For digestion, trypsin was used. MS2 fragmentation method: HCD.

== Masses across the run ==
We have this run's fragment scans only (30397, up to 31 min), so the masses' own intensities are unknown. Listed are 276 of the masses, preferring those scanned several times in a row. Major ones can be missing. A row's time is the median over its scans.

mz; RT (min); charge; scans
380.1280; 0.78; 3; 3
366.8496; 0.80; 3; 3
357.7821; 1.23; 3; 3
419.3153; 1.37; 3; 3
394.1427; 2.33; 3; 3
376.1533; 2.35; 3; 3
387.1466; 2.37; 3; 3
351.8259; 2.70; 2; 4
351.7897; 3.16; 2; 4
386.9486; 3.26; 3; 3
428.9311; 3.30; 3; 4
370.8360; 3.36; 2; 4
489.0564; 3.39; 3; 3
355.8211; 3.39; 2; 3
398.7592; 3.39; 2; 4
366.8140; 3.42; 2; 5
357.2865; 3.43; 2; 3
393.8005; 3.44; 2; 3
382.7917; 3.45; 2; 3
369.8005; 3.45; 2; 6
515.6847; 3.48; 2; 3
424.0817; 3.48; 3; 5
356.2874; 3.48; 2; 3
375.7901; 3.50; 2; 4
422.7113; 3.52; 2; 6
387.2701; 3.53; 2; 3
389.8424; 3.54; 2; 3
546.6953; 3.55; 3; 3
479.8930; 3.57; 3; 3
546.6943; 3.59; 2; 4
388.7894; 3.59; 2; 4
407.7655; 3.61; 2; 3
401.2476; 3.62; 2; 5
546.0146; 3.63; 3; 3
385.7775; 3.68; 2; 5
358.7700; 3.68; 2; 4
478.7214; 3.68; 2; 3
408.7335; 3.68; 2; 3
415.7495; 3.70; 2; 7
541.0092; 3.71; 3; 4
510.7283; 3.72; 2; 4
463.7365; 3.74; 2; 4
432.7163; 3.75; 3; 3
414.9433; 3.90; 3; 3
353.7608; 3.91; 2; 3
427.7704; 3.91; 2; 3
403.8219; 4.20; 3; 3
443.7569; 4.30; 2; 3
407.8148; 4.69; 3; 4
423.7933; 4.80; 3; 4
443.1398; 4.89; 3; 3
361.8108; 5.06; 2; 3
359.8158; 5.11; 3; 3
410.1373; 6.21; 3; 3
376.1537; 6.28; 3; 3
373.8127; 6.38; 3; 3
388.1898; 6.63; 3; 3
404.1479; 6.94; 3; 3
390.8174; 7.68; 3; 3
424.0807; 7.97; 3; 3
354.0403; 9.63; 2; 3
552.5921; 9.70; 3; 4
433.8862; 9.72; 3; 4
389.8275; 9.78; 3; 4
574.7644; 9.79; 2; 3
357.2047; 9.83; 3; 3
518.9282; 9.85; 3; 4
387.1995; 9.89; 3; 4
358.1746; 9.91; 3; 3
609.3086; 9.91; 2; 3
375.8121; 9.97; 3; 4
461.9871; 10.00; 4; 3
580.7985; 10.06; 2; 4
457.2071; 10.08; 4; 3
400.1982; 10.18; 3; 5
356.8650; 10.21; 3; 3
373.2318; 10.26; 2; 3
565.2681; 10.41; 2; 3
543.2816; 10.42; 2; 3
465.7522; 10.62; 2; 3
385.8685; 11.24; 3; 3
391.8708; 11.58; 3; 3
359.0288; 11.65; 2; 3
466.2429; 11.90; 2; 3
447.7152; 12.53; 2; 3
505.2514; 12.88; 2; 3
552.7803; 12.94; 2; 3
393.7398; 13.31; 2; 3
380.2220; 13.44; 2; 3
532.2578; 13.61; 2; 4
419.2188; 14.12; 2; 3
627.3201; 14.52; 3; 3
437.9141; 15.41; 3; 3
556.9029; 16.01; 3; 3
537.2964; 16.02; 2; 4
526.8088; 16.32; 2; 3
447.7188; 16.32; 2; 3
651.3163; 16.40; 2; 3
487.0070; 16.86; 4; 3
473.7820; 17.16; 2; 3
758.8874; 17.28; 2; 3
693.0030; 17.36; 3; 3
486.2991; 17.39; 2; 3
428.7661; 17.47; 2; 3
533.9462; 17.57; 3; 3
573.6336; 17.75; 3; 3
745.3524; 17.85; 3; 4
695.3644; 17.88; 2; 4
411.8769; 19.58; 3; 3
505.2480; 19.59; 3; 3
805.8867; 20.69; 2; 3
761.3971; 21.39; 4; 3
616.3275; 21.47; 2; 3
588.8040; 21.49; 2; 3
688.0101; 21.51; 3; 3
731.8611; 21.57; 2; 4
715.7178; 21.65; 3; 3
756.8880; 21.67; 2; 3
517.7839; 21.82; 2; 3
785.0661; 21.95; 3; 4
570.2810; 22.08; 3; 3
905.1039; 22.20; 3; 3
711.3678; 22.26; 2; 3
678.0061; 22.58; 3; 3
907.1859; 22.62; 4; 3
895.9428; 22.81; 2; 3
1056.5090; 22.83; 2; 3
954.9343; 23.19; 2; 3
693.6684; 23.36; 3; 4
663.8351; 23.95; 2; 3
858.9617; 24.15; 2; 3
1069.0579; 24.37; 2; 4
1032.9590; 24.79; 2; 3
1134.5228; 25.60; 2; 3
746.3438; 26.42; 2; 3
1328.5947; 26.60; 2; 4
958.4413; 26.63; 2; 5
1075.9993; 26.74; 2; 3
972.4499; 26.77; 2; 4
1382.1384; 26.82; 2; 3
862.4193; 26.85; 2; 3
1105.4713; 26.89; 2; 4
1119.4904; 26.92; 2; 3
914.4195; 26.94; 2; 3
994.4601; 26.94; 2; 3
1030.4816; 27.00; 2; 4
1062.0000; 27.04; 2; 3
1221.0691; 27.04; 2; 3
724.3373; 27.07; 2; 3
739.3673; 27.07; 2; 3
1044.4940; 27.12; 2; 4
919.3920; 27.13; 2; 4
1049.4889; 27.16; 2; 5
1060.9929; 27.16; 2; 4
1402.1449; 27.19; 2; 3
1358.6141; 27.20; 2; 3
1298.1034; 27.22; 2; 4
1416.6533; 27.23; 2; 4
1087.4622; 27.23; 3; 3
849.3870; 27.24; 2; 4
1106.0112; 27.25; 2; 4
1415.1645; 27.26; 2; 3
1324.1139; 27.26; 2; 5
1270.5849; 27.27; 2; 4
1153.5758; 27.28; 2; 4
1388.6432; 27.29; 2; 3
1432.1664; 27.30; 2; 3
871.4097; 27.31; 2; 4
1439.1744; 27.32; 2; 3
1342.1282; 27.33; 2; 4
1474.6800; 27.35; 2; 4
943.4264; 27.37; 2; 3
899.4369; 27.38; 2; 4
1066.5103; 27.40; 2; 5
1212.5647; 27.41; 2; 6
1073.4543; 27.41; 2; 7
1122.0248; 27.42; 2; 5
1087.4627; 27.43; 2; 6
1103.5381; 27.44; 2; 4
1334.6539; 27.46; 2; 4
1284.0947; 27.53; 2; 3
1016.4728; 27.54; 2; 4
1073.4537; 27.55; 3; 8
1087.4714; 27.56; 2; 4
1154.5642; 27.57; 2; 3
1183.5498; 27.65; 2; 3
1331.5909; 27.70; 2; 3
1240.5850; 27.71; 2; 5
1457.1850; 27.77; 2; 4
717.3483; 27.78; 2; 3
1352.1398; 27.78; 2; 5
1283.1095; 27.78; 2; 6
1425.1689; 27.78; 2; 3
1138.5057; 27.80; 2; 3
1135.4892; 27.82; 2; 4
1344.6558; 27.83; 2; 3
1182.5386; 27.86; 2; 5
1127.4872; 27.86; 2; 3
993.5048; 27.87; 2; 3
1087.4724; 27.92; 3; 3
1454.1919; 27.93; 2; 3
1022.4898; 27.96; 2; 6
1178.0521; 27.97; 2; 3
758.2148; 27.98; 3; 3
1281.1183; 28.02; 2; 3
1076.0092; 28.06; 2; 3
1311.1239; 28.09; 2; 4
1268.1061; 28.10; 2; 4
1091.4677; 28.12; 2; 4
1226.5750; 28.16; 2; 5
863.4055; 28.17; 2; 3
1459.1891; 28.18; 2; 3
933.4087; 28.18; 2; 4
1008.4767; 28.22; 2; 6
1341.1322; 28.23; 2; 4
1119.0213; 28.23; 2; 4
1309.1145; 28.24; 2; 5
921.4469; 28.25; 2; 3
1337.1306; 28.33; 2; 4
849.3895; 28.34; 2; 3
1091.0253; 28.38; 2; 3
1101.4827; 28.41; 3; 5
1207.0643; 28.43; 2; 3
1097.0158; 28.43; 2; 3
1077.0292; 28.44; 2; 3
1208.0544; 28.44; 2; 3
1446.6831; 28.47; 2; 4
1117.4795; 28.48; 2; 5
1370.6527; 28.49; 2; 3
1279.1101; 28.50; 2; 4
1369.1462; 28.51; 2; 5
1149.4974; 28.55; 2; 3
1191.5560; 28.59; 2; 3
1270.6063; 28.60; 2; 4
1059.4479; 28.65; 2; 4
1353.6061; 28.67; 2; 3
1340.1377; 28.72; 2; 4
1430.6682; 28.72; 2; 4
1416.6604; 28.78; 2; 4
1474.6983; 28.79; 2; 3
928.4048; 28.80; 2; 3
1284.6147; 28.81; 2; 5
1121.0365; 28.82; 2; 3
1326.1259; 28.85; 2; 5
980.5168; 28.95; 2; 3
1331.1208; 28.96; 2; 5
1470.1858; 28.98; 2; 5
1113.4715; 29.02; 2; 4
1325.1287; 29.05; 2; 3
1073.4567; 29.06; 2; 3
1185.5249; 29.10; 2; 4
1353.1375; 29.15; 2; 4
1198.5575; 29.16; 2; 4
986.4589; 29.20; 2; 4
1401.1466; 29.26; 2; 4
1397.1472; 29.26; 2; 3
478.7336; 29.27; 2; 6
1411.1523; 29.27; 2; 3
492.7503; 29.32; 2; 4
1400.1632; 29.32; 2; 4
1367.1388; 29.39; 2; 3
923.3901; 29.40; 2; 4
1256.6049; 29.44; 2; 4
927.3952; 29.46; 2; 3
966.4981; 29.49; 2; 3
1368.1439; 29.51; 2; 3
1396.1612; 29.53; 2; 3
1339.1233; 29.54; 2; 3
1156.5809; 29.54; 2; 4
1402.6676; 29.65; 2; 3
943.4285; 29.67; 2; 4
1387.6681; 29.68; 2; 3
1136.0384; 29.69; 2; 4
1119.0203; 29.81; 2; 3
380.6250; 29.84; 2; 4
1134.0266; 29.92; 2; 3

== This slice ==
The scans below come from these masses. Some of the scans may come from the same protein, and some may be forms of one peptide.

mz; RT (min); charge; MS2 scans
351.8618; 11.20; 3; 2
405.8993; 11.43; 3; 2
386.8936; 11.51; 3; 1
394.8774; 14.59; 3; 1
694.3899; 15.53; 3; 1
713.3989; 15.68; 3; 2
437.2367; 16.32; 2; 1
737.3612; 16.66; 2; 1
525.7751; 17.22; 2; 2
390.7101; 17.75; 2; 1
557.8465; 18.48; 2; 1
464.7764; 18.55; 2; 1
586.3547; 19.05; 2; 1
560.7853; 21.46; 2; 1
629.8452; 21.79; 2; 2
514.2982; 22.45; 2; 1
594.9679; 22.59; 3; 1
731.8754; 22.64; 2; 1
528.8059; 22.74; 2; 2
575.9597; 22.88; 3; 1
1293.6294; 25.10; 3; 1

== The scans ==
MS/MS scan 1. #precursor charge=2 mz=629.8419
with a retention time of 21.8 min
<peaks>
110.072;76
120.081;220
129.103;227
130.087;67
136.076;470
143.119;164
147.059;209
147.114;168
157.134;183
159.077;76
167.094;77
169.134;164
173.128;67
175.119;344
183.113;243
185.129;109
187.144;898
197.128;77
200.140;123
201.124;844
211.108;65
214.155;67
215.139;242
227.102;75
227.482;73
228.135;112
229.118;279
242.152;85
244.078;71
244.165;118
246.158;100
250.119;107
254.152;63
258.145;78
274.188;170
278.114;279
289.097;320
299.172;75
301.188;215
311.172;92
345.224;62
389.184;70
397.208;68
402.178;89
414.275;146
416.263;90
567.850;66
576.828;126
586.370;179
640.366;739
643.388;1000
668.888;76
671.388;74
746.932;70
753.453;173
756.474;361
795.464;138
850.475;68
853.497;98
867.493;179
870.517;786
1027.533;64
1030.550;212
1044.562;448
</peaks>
Peptide: EVYNLPEIGPK
Confidence in the match: very strong, 99%
Ions assigned:
- 129.103: y1-H2O
- 130.087: y1-NH3
- 136.076: imm. Y
- 147.114: y1
- 201.124: a2
- 211.108: b2-H2O
- 229.118: b2
- 244.165: y2
- 301.188: y3
- 397.208: PEIG internal
- 414.275: y4
- 640.366: y6
- 753.453: y7
- 850.475: y8-NH3
- 867.493: y8
- 1030.550: y9

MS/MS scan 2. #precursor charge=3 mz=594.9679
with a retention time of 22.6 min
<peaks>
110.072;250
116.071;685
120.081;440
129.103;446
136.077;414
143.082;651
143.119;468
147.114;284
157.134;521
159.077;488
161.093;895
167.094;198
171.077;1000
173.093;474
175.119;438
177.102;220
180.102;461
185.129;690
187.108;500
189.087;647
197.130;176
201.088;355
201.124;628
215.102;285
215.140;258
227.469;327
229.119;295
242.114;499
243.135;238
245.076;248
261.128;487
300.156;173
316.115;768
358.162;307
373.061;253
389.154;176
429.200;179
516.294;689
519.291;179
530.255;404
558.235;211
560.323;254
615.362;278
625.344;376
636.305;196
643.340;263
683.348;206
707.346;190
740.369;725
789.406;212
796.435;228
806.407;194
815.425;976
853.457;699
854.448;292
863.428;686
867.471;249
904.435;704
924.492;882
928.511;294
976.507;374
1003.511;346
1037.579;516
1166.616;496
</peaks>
Peptide: STAEDIELALDAAH[Carbamidomethyl]AAK
Confidence in the match: moderate, 70%
Alternatives: none of these (very weak, 30%)
Ions assigned:
- 110.072: imm. H
- 129.103: y1-H2O
- 147.114: y1
- 161.093: a2
- 171.077: b2-H2O
- 189.087: b2
- 201.124: y2-NH3
- 242.114: b3-H2O
- 300.156: ALD internal
- 316.115: AED internal
- 358.162: EDI internal
- 429.200: AEDI internal
- 519.291: y10^2+
- 625.344: y6
- 740.369: y7
- 789.406: y15-NH3^2+
- 853.457: y8
- 924.492: y9
- 1037.579: y10
- 1166.616: y11

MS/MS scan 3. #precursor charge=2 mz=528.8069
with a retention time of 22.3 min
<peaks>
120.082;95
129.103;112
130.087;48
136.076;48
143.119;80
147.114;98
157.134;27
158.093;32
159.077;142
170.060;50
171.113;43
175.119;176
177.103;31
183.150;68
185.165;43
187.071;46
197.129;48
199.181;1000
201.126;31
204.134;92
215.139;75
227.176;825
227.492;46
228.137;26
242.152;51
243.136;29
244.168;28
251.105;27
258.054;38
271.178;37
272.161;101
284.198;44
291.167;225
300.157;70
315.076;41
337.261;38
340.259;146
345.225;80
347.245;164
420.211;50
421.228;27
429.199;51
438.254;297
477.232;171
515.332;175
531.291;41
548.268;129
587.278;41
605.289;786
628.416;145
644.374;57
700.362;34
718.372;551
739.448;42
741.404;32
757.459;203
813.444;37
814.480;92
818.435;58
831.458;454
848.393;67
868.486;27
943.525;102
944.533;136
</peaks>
Peptide: [Carbamidomethyl]-LEELGLGLR
Confidence in the match: very weak, 30%
Alternatives: LE[Carbamidomethyl]ELGLGLR (very weak, 10%); none of these (weak, 60%)
Ions assigned under the best match:
- 143.119: a1
- 158.093: y1-NH3
- 171.113: b1
- 175.119: y1
- 271.178: y2-NH3
- 272.161: a2
- 300.157: b2
- 345.225: y3
- 429.199: b3
- 515.332: y5
- 628.416: y6
- 739.448: y7-H2O
- 757.459: y7
- 868.486: y8-H2O

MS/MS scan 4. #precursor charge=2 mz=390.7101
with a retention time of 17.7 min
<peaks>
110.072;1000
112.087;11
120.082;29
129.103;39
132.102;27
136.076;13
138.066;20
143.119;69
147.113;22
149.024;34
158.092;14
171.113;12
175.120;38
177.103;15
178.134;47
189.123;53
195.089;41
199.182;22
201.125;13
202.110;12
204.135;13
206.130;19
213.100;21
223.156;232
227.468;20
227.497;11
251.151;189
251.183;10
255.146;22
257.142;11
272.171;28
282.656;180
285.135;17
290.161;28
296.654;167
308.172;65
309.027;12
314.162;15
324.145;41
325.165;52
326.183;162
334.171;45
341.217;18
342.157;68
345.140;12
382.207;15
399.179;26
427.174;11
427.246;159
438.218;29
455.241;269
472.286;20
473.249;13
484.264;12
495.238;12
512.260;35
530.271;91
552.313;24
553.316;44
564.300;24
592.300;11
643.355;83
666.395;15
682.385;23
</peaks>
Peptide: HLGFHGL
Confidence in the match: very strong, 99%
Ions assigned:
- 110.072: imm. H
- 120.082: imm. F
- 132.102: y1
- 171.113: y2-H2O
- 189.123: y2
- 195.089: HG internal
- 223.156: a2
- 251.151: b2
- 257.142: FH-CO internal
- 285.135: FH internal
- 290.161: b3-H2O
- 296.654: b5^2+
- 308.172: b3
- 325.165: b6^2+
- 326.183: y3
- 342.157: GFH internal
- 399.179: GFHG internal
- 427.246: a4
- 455.241: b4
- 473.249: y4
- 530.271: y5
- 592.300: b5
- 643.355: y6

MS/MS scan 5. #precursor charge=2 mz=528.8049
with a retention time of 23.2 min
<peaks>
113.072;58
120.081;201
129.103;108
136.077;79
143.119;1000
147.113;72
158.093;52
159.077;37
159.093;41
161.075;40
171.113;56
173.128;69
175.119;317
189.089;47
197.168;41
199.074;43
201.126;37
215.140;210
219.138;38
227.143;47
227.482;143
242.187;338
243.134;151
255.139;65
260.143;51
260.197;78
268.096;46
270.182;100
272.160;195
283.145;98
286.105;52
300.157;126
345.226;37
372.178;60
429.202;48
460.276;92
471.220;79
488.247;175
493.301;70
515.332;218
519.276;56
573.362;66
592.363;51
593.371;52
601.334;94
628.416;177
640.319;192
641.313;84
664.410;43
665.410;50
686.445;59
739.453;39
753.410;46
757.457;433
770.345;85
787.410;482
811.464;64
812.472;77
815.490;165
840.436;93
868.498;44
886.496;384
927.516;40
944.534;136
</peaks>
Peptide: [Carbamidomethyl]-LEELGLGLR
Confidence in the match: moderate, 80%
Alternatives: none of these (very weak, 20%)
Ions assigned:
- 143.119: a1
- 158.093: y1-NH3
- 171.113: b1
- 175.119: y1
- 272.160: a2
- 300.157: b2
- 345.226: y3
- 372.178: EEL internal
- 429.202: b3
- 515.332: y5
- 628.416: y6
- 739.453: y7-H2O
- 757.457: y7
- 868.498: y8-H2O
- 886.496: y8

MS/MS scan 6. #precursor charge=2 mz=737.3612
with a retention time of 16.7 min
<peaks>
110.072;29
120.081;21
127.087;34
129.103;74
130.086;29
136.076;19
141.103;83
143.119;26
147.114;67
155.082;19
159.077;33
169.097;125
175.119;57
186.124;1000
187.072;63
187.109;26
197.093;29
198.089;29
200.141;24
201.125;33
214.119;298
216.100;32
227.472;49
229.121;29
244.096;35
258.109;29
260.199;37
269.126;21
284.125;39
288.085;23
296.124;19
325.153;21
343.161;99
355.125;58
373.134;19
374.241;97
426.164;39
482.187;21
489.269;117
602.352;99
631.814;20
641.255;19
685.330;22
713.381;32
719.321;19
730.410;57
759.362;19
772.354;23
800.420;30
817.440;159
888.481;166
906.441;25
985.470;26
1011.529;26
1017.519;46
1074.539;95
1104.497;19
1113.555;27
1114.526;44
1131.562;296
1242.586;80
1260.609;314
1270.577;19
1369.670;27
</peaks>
Peptide: NVEGGEASQLDNLK
Confidence in the match: very strong, 99%
Ions assigned:
- 129.103: y1-H2O
- 130.086: y1-NH3
- 147.114: y1
- 159.077: AS internal
- 186.124: a2
- 187.072: EG internal
- 197.093: b2-NH3
- 198.089: SQ-H2O internal
- 214.119: b2
- 216.100: SQ internal
- 258.109: GEA internal
- 260.199: y2
- 325.153: b3-H2O
- 343.161: b3
- 373.134: EGGE internal
- 374.241: y3
- 489.269: y4
- 602.352: y5
- 713.381: y6-NH3
- 730.410: y6
- 800.420: y7-NH3
- 817.440: y7
- 888.481: y8
- 985.470: b10
- 1017.519: y9
- 1074.539: y10
- 1113.555: y11-H2O
- 1114.526: y11-NH3
- 1131.562: y11
- 1242.586: y12-H2O
- 1260.609: y12

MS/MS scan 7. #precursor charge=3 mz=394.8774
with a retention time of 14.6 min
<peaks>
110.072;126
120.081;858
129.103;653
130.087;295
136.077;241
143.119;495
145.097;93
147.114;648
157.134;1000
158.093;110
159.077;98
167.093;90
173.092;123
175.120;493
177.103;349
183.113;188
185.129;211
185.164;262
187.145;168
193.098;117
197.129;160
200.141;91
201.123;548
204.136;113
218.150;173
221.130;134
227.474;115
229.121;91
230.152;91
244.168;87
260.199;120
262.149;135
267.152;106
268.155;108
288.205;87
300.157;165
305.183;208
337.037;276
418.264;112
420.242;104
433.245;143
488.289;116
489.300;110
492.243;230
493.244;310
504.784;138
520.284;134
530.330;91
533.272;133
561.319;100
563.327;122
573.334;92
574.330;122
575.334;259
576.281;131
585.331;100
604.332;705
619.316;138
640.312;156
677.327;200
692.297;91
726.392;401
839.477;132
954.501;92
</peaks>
Peptide: VEDLYRPYK
Confidence in the match: very strong, 99%
Ions assigned:
- 129.103: y1-H2O
- 130.087: y1-NH3
- 136.077: imm. Y
- 147.114: y1
- 201.123: a2
- 229.121: b2
- 420.242: y6^2+
- 533.272: y8-H2O^2+
- 563.327: y4
- 726.392: y5
- 839.477: y6
- 954.501: y7

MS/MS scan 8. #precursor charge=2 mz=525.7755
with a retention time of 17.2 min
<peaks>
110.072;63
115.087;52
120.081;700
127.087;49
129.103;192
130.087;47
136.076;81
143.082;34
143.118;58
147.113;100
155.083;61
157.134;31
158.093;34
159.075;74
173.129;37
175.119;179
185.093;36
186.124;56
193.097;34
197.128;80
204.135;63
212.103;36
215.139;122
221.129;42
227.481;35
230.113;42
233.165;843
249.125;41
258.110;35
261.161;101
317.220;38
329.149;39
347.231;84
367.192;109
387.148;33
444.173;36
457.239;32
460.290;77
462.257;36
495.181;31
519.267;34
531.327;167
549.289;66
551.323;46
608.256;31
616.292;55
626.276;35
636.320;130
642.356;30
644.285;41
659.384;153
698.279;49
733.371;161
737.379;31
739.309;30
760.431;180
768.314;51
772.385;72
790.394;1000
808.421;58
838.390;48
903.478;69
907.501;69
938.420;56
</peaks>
Peptide: FIGPSSDSIK
Confidence in the match: very strong, 99%
Ions assigned:
- 120.081: imm. F
- 127.087: GP-CO internal
- 129.103: y1-H2O
- 130.087: y1-NH3
- 147.113: y1
- 155.083: GP internal
- 185.093: PS internal
- 233.165: a2
- 261.161: b2
- 329.149: GPSS internal
- 347.231: y3
- 367.192: y7^2+
- 462.257: y4
- 549.289: y5
- 636.320: y6
- 733.371: y7
- 772.385: y8-H2O
- 790.394: y8
- 903.478: y9

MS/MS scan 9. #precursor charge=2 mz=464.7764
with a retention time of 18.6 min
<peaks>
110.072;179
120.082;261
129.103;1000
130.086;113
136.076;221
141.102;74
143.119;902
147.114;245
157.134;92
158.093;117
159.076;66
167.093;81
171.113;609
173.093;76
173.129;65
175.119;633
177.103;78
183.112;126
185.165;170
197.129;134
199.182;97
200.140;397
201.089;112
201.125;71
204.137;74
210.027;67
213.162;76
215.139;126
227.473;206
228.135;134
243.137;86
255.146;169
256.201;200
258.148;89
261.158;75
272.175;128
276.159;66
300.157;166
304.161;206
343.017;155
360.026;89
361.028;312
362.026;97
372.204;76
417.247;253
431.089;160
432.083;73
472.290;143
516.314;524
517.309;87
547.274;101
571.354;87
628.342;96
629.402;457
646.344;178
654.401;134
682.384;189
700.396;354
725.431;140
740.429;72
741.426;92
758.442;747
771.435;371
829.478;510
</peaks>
Peptide: VAEIVLER
Confidence in the match: very strong, 99%
Ions assigned:
- 143.119: a2
- 158.093: y1-NH3
- 171.113: b2
- 175.119: y1
- 300.157: b3
- 304.161: y2
- 417.247: y3
- 516.314: y4
- 629.402: y5
- 740.429: y6-H2O
- 758.442: y6
- 829.478: y7

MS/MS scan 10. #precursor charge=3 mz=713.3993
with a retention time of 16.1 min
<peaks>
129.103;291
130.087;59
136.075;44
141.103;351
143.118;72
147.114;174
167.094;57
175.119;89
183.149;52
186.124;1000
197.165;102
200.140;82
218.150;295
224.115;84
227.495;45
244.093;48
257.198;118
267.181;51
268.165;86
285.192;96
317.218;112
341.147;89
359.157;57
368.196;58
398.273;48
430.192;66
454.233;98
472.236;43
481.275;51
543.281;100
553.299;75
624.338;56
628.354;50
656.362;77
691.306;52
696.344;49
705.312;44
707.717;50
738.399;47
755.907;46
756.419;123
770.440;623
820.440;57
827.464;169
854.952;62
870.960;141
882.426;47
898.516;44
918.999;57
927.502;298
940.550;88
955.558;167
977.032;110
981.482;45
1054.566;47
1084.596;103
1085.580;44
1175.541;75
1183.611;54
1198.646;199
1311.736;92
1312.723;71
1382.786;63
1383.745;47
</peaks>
Peptide: [Carbamidomethyl]-KVLTEQALNEGKPENIVAK
Confidence in the match: strong, 85%
Alternatives: K[Carbamidomethyl]VLTEQALNEGKPENIVAK (very weak, 5%)
Ions assigned under the best match:
- 129.103: y1-H2O
- 130.087: y1-NH3
- 147.114: y1
- 186.124: b1
- 200.140: y2-H2O
- 218.150: y2
- 244.093: NE internal
- 257.198: a2
- 267.181: b2-H2O
- 268.165: b2-NH3
- 285.192: b2
- 317.218: y3
- 341.147: PEN internal
- 359.157: TEQ internal
- 398.273: b3
- 430.192: TEQA internal
- 454.233: PENI internal
- 553.299: PENIV internal
- 624.338: PENIVA internal
- 656.362: y12^2+
- 707.717: prec-NH3^3+
- 755.907: y14^2+
- 756.419: b6
- 770.440: y7
- 820.440: y15^2+
- 827.464: b7
- 854.952: b15^2+
- 870.960: y16^2+
- 918.999: y17-NH3^2+
- 927.502: y17^2+
- 940.550: b8
- 955.558: y9
- 977.032: y18^2+
- 1084.596: y10
- 1183.611: b10
- 1198.646: y11
- 1311.736: y12
- 1382.786: y13

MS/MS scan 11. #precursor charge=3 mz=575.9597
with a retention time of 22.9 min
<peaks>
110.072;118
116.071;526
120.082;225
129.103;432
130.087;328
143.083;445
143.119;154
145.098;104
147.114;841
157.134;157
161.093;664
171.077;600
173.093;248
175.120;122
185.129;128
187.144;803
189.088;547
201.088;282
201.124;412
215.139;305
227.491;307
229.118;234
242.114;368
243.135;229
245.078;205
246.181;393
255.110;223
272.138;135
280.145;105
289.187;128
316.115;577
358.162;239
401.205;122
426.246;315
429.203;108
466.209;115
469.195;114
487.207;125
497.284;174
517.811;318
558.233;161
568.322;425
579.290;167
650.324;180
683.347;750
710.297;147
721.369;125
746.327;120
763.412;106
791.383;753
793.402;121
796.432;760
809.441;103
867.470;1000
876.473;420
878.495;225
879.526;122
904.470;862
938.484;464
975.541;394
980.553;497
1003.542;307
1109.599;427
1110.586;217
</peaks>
Peptide: STAEDIELALDAAHAAK
Confidence in the match: very strong, 99%
Ions assigned:
- 110.072: imm. H
- 129.103: y1-H2O
- 130.087: y1-NH3
- 143.083: AA internal
- 145.098: y3^2+
- 147.114: y1
- 157.134: LA-CO internal
- 161.093: a2
- 171.077: b2-H2O
- 173.093: TA internal
- 185.129: LA internal
- 189.088: b2
- 201.088: AE internal
- 201.124: y2-NH3
- 215.139: IE-CO internal
- 229.118: DI internal
- 242.114: b3-H2O
- 243.135: IE internal
- 245.078: ED internal
- 289.187: y3
- 316.115: AED internal
- 358.162: EDI internal
- 426.246: y4
- 487.207: EDIE internal
- 497.284: y5
- 568.322: y6
- 683.347: y7
- 746.327: b7
- 796.432: y8
- 867.470: y9
- 980.553: y10
- 1109.599: y11

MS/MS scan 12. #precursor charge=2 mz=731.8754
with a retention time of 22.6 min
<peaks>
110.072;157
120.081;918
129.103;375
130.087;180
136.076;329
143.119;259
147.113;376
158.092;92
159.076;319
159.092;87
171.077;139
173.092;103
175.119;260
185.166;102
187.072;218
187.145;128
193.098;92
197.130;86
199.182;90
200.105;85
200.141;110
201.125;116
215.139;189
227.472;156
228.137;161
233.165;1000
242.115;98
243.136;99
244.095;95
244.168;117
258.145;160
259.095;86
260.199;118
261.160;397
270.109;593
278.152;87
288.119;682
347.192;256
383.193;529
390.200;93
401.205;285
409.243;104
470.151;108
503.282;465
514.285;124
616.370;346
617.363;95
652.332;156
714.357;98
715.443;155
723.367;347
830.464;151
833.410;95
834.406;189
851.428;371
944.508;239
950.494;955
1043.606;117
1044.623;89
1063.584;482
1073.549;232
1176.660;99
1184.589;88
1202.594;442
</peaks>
Peptide: FLEENDVLGVAEK
Confidence in the match: very strong, 99%
Ions assigned:
- 120.081: imm. F
- 129.103: y1-H2O
- 130.087: y1-NH3
- 147.113: y1
- 228.137: GVA internal
- 233.165: a2
- 258.145: y2-H2O
- 261.160: b2
- 347.192: y3
- 390.200: b3
- 503.282: y5
- 616.370: y6
- 715.443: y7
- 723.367: prec-NH3^2+
- 830.464: y8
- 944.508: y9
- 1073.549: y10
- 1184.589: y11-H2O
- 1202.594: y11

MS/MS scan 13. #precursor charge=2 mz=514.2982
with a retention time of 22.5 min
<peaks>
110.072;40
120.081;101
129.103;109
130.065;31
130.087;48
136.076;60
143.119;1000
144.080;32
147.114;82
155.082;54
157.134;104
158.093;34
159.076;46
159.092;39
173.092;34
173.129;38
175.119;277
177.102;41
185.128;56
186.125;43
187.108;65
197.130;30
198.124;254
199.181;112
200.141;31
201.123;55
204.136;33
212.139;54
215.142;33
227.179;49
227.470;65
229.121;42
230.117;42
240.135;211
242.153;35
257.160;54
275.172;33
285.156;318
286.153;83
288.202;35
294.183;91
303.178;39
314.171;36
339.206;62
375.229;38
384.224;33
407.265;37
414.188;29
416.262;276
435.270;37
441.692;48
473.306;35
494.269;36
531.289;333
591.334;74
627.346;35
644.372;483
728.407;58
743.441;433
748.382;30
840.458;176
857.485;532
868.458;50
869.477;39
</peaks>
Peptide: [Carbamidomethyl]-LNVLDLQR
Confidence in the match: strong, 90%
Ions assigned:
- 143.119: a1
- 158.093: y1-NH3
- 175.119: y1
- 257.160: a2
- 285.156: b2
- 286.153: y2-NH3
- 303.178: y2
- 384.224: b3
- 416.262: y3
- 531.289: y4
- 627.346: y5-NH3
- 644.372: y5
- 743.441: y6
- 840.458: y7-NH3
- 857.485: y7

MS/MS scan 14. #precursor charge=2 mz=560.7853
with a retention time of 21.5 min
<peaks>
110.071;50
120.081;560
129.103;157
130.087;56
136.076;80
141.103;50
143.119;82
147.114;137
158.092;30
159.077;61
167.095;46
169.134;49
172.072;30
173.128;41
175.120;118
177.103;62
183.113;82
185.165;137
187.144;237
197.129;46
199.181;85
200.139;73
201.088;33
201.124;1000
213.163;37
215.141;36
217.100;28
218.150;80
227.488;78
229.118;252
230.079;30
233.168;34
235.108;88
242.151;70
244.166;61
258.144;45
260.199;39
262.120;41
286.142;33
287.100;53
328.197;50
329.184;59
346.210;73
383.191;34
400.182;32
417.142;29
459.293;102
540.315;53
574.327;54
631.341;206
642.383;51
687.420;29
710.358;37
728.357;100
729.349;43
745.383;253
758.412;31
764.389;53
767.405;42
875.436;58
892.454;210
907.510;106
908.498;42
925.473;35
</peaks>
Peptide: DLFNGDLQAK
Confidence in the match: very strong, 99%
Ions assigned:
- 120.081: imm. F
- 129.103: y1-H2O
- 130.087: y1-NH3
- 147.114: y1
- 172.072: NG internal
- 200.139: y2-H2O
- 201.124: a2
- 218.150: y2
- 229.118: b2
- 242.151: LQ internal
- 262.120: FN internal
- 286.142: GDL internal
- 287.100: NGD internal
- 328.197: y3-H2O
- 329.184: y3-NH3
- 346.210: y3
- 400.182: NGDL internal
- 459.293: y4
- 631.341: y6
- 728.357: y7-NH3
- 745.383: y7
- 892.454: y8

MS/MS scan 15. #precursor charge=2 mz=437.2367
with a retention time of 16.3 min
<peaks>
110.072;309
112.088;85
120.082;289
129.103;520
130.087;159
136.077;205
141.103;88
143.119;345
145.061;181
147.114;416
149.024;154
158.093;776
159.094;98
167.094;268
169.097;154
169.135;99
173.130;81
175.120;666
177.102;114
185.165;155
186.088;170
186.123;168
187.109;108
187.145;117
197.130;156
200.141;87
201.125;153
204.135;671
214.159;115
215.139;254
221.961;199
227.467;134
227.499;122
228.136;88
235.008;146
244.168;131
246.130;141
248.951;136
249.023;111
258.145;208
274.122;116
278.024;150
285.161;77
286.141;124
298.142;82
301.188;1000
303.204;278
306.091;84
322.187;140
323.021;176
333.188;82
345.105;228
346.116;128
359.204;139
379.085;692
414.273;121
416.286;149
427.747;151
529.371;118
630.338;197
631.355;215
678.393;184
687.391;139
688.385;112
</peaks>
Peptide: [Carbamidomethyl]-DGDILVGK
Confidence in the match: weak, 40%
Alternatives: DGD[Carbamidomethyl]ILVGK (very weak, 20%); D[Carbamidomethyl]GDILVGK (very weak, 15%); none of these (very weak, 25%)
Ions assigned under the best match:
- 129.103: y1-H2O
- 130.087: y1-NH3
- 145.061: a1
- 147.114: y1
- 186.123: y2-H2O
- 187.109: y2-NH3
- 204.135: y2
- 303.204: y3
- 345.105: b3
- 416.286: y4
- 529.371: y5

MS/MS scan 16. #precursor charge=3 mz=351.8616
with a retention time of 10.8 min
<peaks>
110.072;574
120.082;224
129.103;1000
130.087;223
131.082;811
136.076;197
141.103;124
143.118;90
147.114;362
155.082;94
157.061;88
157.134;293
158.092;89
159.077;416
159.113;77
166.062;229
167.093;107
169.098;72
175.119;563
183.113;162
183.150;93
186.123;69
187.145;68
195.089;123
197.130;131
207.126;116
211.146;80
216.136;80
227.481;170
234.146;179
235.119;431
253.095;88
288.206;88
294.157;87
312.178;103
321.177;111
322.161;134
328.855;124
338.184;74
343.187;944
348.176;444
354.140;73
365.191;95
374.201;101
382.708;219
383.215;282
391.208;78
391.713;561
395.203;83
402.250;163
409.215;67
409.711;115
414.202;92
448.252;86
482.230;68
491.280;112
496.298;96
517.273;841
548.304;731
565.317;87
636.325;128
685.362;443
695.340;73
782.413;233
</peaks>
Peptide: SALPHGVASSK
Confidence in the match: very strong, 99%
Ions assigned:
- 110.072: imm. H
- 129.103: y1-H2O
- 130.087: y1-NH3
- 131.082: a2
- 147.114: y1
- 159.077: b2
- 167.093: HG-CO internal
- 183.150: LP-CO internal
- 195.089: HG internal
- 207.126: PH-CO internal
- 211.146: LP internal
- 216.136: y2-H2O
- 234.146: y2
- 235.119: PH internal
- 294.157: HGV internal
- 321.177: y3
- 343.187: y7^2+
- 365.191: HGVA internal
- 374.201: y4-H2O
- 382.708: y8-H2O^2+
- 391.208: PHGV internal
- 391.713: y8^2+
- 448.252: y9^2+
- 491.280: y5
- 548.304: y6
- 685.362: y7
- 782.413: y8

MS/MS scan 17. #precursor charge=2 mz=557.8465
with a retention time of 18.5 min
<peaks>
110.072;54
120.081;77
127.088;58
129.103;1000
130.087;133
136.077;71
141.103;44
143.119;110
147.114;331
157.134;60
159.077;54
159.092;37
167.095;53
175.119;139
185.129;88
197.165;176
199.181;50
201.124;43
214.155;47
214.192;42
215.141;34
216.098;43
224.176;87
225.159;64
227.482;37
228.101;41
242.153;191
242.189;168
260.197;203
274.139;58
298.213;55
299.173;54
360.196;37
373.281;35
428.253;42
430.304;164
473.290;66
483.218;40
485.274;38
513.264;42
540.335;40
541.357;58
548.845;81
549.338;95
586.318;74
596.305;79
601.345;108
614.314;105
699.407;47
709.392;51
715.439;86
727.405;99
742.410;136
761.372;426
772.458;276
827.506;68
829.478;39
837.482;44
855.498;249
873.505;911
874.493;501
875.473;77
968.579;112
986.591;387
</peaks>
Peptide: KLTGGVEGLLK
Confidence in the match: very strong, 99%
Ions assigned:
- 129.103: y1-H2O
- 130.087: y1-NH3
- 147.114: y1
- 159.077: TG internal
- 214.192: a2
- 215.141: LT internal
- 216.098: TGG internal
- 224.176: b2-H2O
- 225.159: b2-NH3
- 242.189: b2
- 260.197: y2
- 373.281: y3
- 428.253: b9^2+
- 430.304: y4
- 548.845: prec-H2O^2+
- 549.338: prec-NH3^2+
- 715.439: y7
- 742.410: b8
- 772.458: y8
- 827.506: a9
- 837.482: b9-H2O
- 855.498: b9
- 873.505: y9
- 968.579: b10
- 986.591: y10

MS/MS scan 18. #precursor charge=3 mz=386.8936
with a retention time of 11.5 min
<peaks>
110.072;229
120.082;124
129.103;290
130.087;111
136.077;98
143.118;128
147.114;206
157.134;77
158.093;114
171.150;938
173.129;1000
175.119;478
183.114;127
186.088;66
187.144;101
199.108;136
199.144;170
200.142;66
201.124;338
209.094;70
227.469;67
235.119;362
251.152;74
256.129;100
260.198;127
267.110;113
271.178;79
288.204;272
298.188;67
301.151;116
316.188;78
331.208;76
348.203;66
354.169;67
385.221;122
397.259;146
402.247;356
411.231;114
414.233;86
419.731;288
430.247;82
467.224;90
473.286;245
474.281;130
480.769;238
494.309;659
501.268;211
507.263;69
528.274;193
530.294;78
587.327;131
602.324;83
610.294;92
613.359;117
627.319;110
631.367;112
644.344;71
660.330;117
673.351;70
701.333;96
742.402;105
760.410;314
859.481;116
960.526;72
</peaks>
Peptide: VVTVEHPHLK
Confidence in the match: very strong, 99%
Ions assigned:
- 110.072: imm. H
- 129.103: y1-H2O
- 130.087: y1-NH3
- 147.114: y1
- 171.150: a2
- 199.144: b2
- 260.198: y2
- 316.188: y5^2+
- 348.203: PHL internal
- 397.259: y3
- 430.247: y7^2+
- 467.224: TVEH internal
- 480.769: y8^2+
- 494.309: y4
- 530.294: y9^2+
- 631.367: y5
- 742.402: y6-H2O
- 760.410: y6
- 859.481: y7
- 960.526: y8

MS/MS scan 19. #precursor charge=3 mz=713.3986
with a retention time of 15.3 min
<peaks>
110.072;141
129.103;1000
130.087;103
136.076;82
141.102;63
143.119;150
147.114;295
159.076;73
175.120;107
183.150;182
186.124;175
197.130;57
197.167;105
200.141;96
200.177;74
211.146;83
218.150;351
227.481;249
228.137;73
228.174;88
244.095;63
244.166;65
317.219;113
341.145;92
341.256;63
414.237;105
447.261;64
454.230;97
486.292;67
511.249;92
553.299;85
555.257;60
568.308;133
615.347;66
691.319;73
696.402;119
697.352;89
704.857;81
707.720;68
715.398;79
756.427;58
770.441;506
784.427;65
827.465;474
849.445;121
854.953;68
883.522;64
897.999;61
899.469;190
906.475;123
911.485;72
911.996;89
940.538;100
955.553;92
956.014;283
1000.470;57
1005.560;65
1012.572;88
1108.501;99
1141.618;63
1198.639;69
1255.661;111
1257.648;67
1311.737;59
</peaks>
The same precursor as scan 10. A modification may sit on another residue here, which would move the fragments between the two sites. Recurring here: scan 10's b15^2+, y1, y2 and y3.
Peptide: KVLTEQALNEGKPE[Carbamidomethyl]NIVAK
Confidence in the match: moderate, 70%
Alternatives: none of these (very weak, 30%)
Ions assigned:
- 129.103: y1-H2O
- 130.087: y1-NH3
- 147.114: y1
- 186.124: GK internal
- 200.141: y2-H2O
- 200.177: a2
- 211.146: b2-NH3
- 218.150: y2
- 228.174: b2
- 244.095: NE internal
- 317.219: y3
- 341.256: b3
- 414.237: y7^2+
- 511.249: PE[Carbamidomethyl]NI internal
- 707.720: prec-NH3^3+
- 770.441: b7
- 784.427: y14^2+
- 827.465: y7
- 854.953: b15^2+
- 883.522: b8
- 899.469: y16^2+
- 911.485: b16^2+
- 955.553: y8
- 956.014: y17^2+
- 1005.560: y18^2+
- 1012.572: y9
- 1141.618: y10
- 1255.661: y11
- 1311.737: b12

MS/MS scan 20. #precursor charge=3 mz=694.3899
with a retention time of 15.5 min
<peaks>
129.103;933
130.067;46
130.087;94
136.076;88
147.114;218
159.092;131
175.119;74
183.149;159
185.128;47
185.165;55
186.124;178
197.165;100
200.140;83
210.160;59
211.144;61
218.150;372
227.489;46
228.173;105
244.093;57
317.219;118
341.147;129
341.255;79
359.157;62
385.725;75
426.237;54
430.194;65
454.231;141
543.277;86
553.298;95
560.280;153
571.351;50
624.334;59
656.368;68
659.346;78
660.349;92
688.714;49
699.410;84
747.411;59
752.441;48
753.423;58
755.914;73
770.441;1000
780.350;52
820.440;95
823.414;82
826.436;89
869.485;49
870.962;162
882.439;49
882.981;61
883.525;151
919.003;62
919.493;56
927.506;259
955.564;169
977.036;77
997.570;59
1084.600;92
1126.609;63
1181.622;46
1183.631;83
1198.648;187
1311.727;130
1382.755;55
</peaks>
Compared with scan 10, this peptide measures about 57.03 Da lighter. The peaks in common include scan 10's y9, y10, y11, y14^2+, y15^2+, y16^2+, y17^2+ and y18^2+. Shifted by that mass, divided by the ion's charge: scan 10's b7 to 770.441, b8 to 883.525, b15^2+ to 826.436.
Peptide: KVLTEQALNEGKPENIVAK
Confidence in the match: very strong, 99%
Ions assigned:
- 129.103: y1-H2O
- 130.087: y1-NH3
- 147.114: y1
- 185.128: AL internal
- 186.124: GK internal
- 200.140: y2-H2O
- 210.160: b2-H2O
- 211.144: b2-NH3
- 218.150: y2
- 228.173: b2
- 244.093: NE internal
- 317.219: y3
- 341.147: PEN internal
- 341.255: b3
- 359.157: TEQ internal
- 385.725: b7^2+
- 430.194: TEQA internal
- 454.231: PENI internal
- 553.298: PENIV internal
- 571.351: b5
- 624.334: PENIVA internal
- 656.368: b12^2+
- 688.714: prec-NH3^3+
- 699.410: b6
- 747.411: y14-NH3^2+
- 752.441: b7-H2O
- 753.423: b7-NH3
- 755.914: y14^2+
- 770.441: b7
- 820.440: y15^2+
- 826.436: b15^2+
- 870.962: y16^2+
- 882.981: b16^2+
- 883.525: b8
- 919.003: y17-NH3^2+
- 927.506: y17^2+
- 955.564: y9
- 977.036: y18^2+
- 997.570: b9
- 1084.600: y10
- 1126.609: b10
- 1181.622: y11-NH3
- 1183.631: b11
- 1198.648: y11
- 1311.727: b12
- 1382.755: y13

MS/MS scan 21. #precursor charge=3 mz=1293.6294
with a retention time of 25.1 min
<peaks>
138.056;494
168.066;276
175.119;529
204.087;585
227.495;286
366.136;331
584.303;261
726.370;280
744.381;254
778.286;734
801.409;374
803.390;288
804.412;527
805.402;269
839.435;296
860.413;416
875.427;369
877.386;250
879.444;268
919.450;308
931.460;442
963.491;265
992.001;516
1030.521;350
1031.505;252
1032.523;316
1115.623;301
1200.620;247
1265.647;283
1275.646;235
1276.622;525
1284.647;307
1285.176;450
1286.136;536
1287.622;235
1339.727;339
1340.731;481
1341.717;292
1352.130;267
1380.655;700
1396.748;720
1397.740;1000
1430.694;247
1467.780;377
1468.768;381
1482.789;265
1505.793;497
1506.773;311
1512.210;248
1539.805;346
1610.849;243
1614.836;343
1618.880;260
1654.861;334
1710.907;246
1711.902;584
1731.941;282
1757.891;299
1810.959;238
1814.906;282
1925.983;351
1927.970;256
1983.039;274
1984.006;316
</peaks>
Peptide: [Carbamidomethyl]-GSVTSIQAIYVPADDYTDPAPATTFAHLDATTNLER
Confidence in the match: very weak, 35%
Alternatives: none of these (moderate, 65%)
Ions assigned:
- 175.119: y1
- 584.303: b6-H2O
- 801.409: b8
- 804.412: y7
- 879.444: y16^2+
- 919.450: y8
- 963.491: y18^2+
- 1032.523: y9
- 1287.622: prec-H2O^3+
- 1352.130: y25^2+
- 1757.891: y16
- 1925.983: y18

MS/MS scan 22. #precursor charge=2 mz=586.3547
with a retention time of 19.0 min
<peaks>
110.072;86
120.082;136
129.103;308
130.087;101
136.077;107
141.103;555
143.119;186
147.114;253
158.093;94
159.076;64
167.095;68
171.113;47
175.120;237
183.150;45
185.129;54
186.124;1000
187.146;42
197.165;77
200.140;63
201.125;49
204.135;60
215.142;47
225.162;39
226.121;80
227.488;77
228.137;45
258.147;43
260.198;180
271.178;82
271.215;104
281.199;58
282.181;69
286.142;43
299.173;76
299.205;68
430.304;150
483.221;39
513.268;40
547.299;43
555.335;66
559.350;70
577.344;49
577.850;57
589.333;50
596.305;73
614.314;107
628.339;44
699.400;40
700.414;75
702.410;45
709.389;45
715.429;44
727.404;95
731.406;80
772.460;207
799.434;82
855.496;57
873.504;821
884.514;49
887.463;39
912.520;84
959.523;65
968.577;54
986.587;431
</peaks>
Compared with scan 17, the neutral mass is about 57.02 Da heavier. The peaks in common include that scan's y1, y2, y4, y7, y8, y9 and y10. Shifted by that mass: that scan's b2 to 299.205, b8 to 799.434, b9 to 912.520.
Peptide: [Carbamidomethyl]-KLTGGVEGLLK
Confidence in the match: strong, 85%
Alternatives: K[Carbamidomethyl]LTGGVEGLLK (very weak, 5%)
Ions assigned under the best match:
- 129.103: y1-H2O
- 130.087: y1-NH3
- 143.119: GL-CO internal
- 147.114: y1
- 159.076: TG internal
- 171.113: GL internal
- 186.124: b1
- 187.146: LT-CO internal
- 215.142: LT internal
- 260.198: y2
- 271.215: a2
- 281.199: b2-H2O
- 282.181: b2-NH3
- 286.142: GVE internal
- 299.205: b2
- 430.304: y4
- 559.350: y5
- 577.344: prec-H2O^2+
- 577.850: prec-NH3^2+
- 715.429: y7
- 772.460: y8
- 799.434: b8
- 855.496: y9-H2O
- 873.504: y9
- 912.520: b9
- 968.577: y10-H2O
- 986.587: y10

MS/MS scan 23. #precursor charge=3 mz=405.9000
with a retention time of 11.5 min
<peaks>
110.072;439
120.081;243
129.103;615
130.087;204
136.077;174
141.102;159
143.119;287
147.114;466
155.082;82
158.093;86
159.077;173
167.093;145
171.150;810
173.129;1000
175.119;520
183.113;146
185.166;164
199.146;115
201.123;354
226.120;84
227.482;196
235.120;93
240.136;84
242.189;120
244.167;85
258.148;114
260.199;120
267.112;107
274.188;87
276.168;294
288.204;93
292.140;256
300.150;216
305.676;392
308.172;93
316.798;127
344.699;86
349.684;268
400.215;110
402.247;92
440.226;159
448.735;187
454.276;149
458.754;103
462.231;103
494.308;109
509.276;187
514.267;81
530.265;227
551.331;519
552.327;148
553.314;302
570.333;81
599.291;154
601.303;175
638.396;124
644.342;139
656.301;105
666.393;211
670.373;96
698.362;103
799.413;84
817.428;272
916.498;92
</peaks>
Against scan 18, this peptide measures about 57.02 Da heavier. Recurring here: that scan's b2, y1 and y2. Shifted by that mass, divided by the ion's charge: that scan's y3 to 454.276, y4 to 551.331, y5^2+ to 344.699, y6 to 817.428, y7 to 916.498.
Peptide: VVTVEHPH[Carbamidomethyl]LK
Confidence in the match: strong, 90%
Ions assigned:
- 110.072: imm. H
- 129.103: y1-H2O
- 130.087: y1-NH3
- 147.114: y1
- 171.150: a2
- 199.146: b2
- 242.189: y2-H2O
- 260.199: y2
- 276.168: y4^2+
- 344.699: y5^2+
- 400.215: y6-H2O^2+
- 454.276: y3
- 458.754: y7^2+
- 509.276: y8^2+
- 551.331: y4
- 799.413: y6-H2O
- 817.428: y6
- 916.498: y7

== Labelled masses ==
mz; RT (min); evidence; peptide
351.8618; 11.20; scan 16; SALPHGVASSK
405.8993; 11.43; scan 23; VVTVEHPH[Carbamidomethyl]LK
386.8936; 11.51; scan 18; VVTVEHPHLK
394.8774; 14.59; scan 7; VEDLYRPYK
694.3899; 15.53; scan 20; KVLTEQALNEGKPENIVAK
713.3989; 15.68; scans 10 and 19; [Carbamidomethyl]-KVLTEQALNEGKPENIVAK (site uncertain)
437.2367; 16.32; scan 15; [Carbamidomethyl]-DGDILVGK (only a guess)
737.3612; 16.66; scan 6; NVEGGEASQLDNLK
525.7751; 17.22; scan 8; FIGPSSDSIK
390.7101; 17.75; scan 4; HLGFHGL
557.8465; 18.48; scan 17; KLTGGVEGLLK
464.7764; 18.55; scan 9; VAEIVLER
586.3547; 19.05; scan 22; [Carbamidomethyl]-KLTGGVEGLLK (site uncertain)
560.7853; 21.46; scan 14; DLFNGDLQAK
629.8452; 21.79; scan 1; EVYNLPEIGPK
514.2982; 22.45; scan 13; [Carbamidomethyl]-LNVLDLQR
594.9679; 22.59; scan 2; STAEDIELALDAAH[Carbamidomethyl]AAK (uncertain)
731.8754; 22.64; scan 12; FLEENDVLGVAEK
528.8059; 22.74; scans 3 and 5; [Carbamidomethyl]-LEELGLGLR (uncertain)
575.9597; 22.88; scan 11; STAEDIELALDAAHAAK
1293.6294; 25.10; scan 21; [Carbamidomethyl]-GSVTSIQAIYVPADDYTDPAPATTFAHLDATTNLER (only a guess)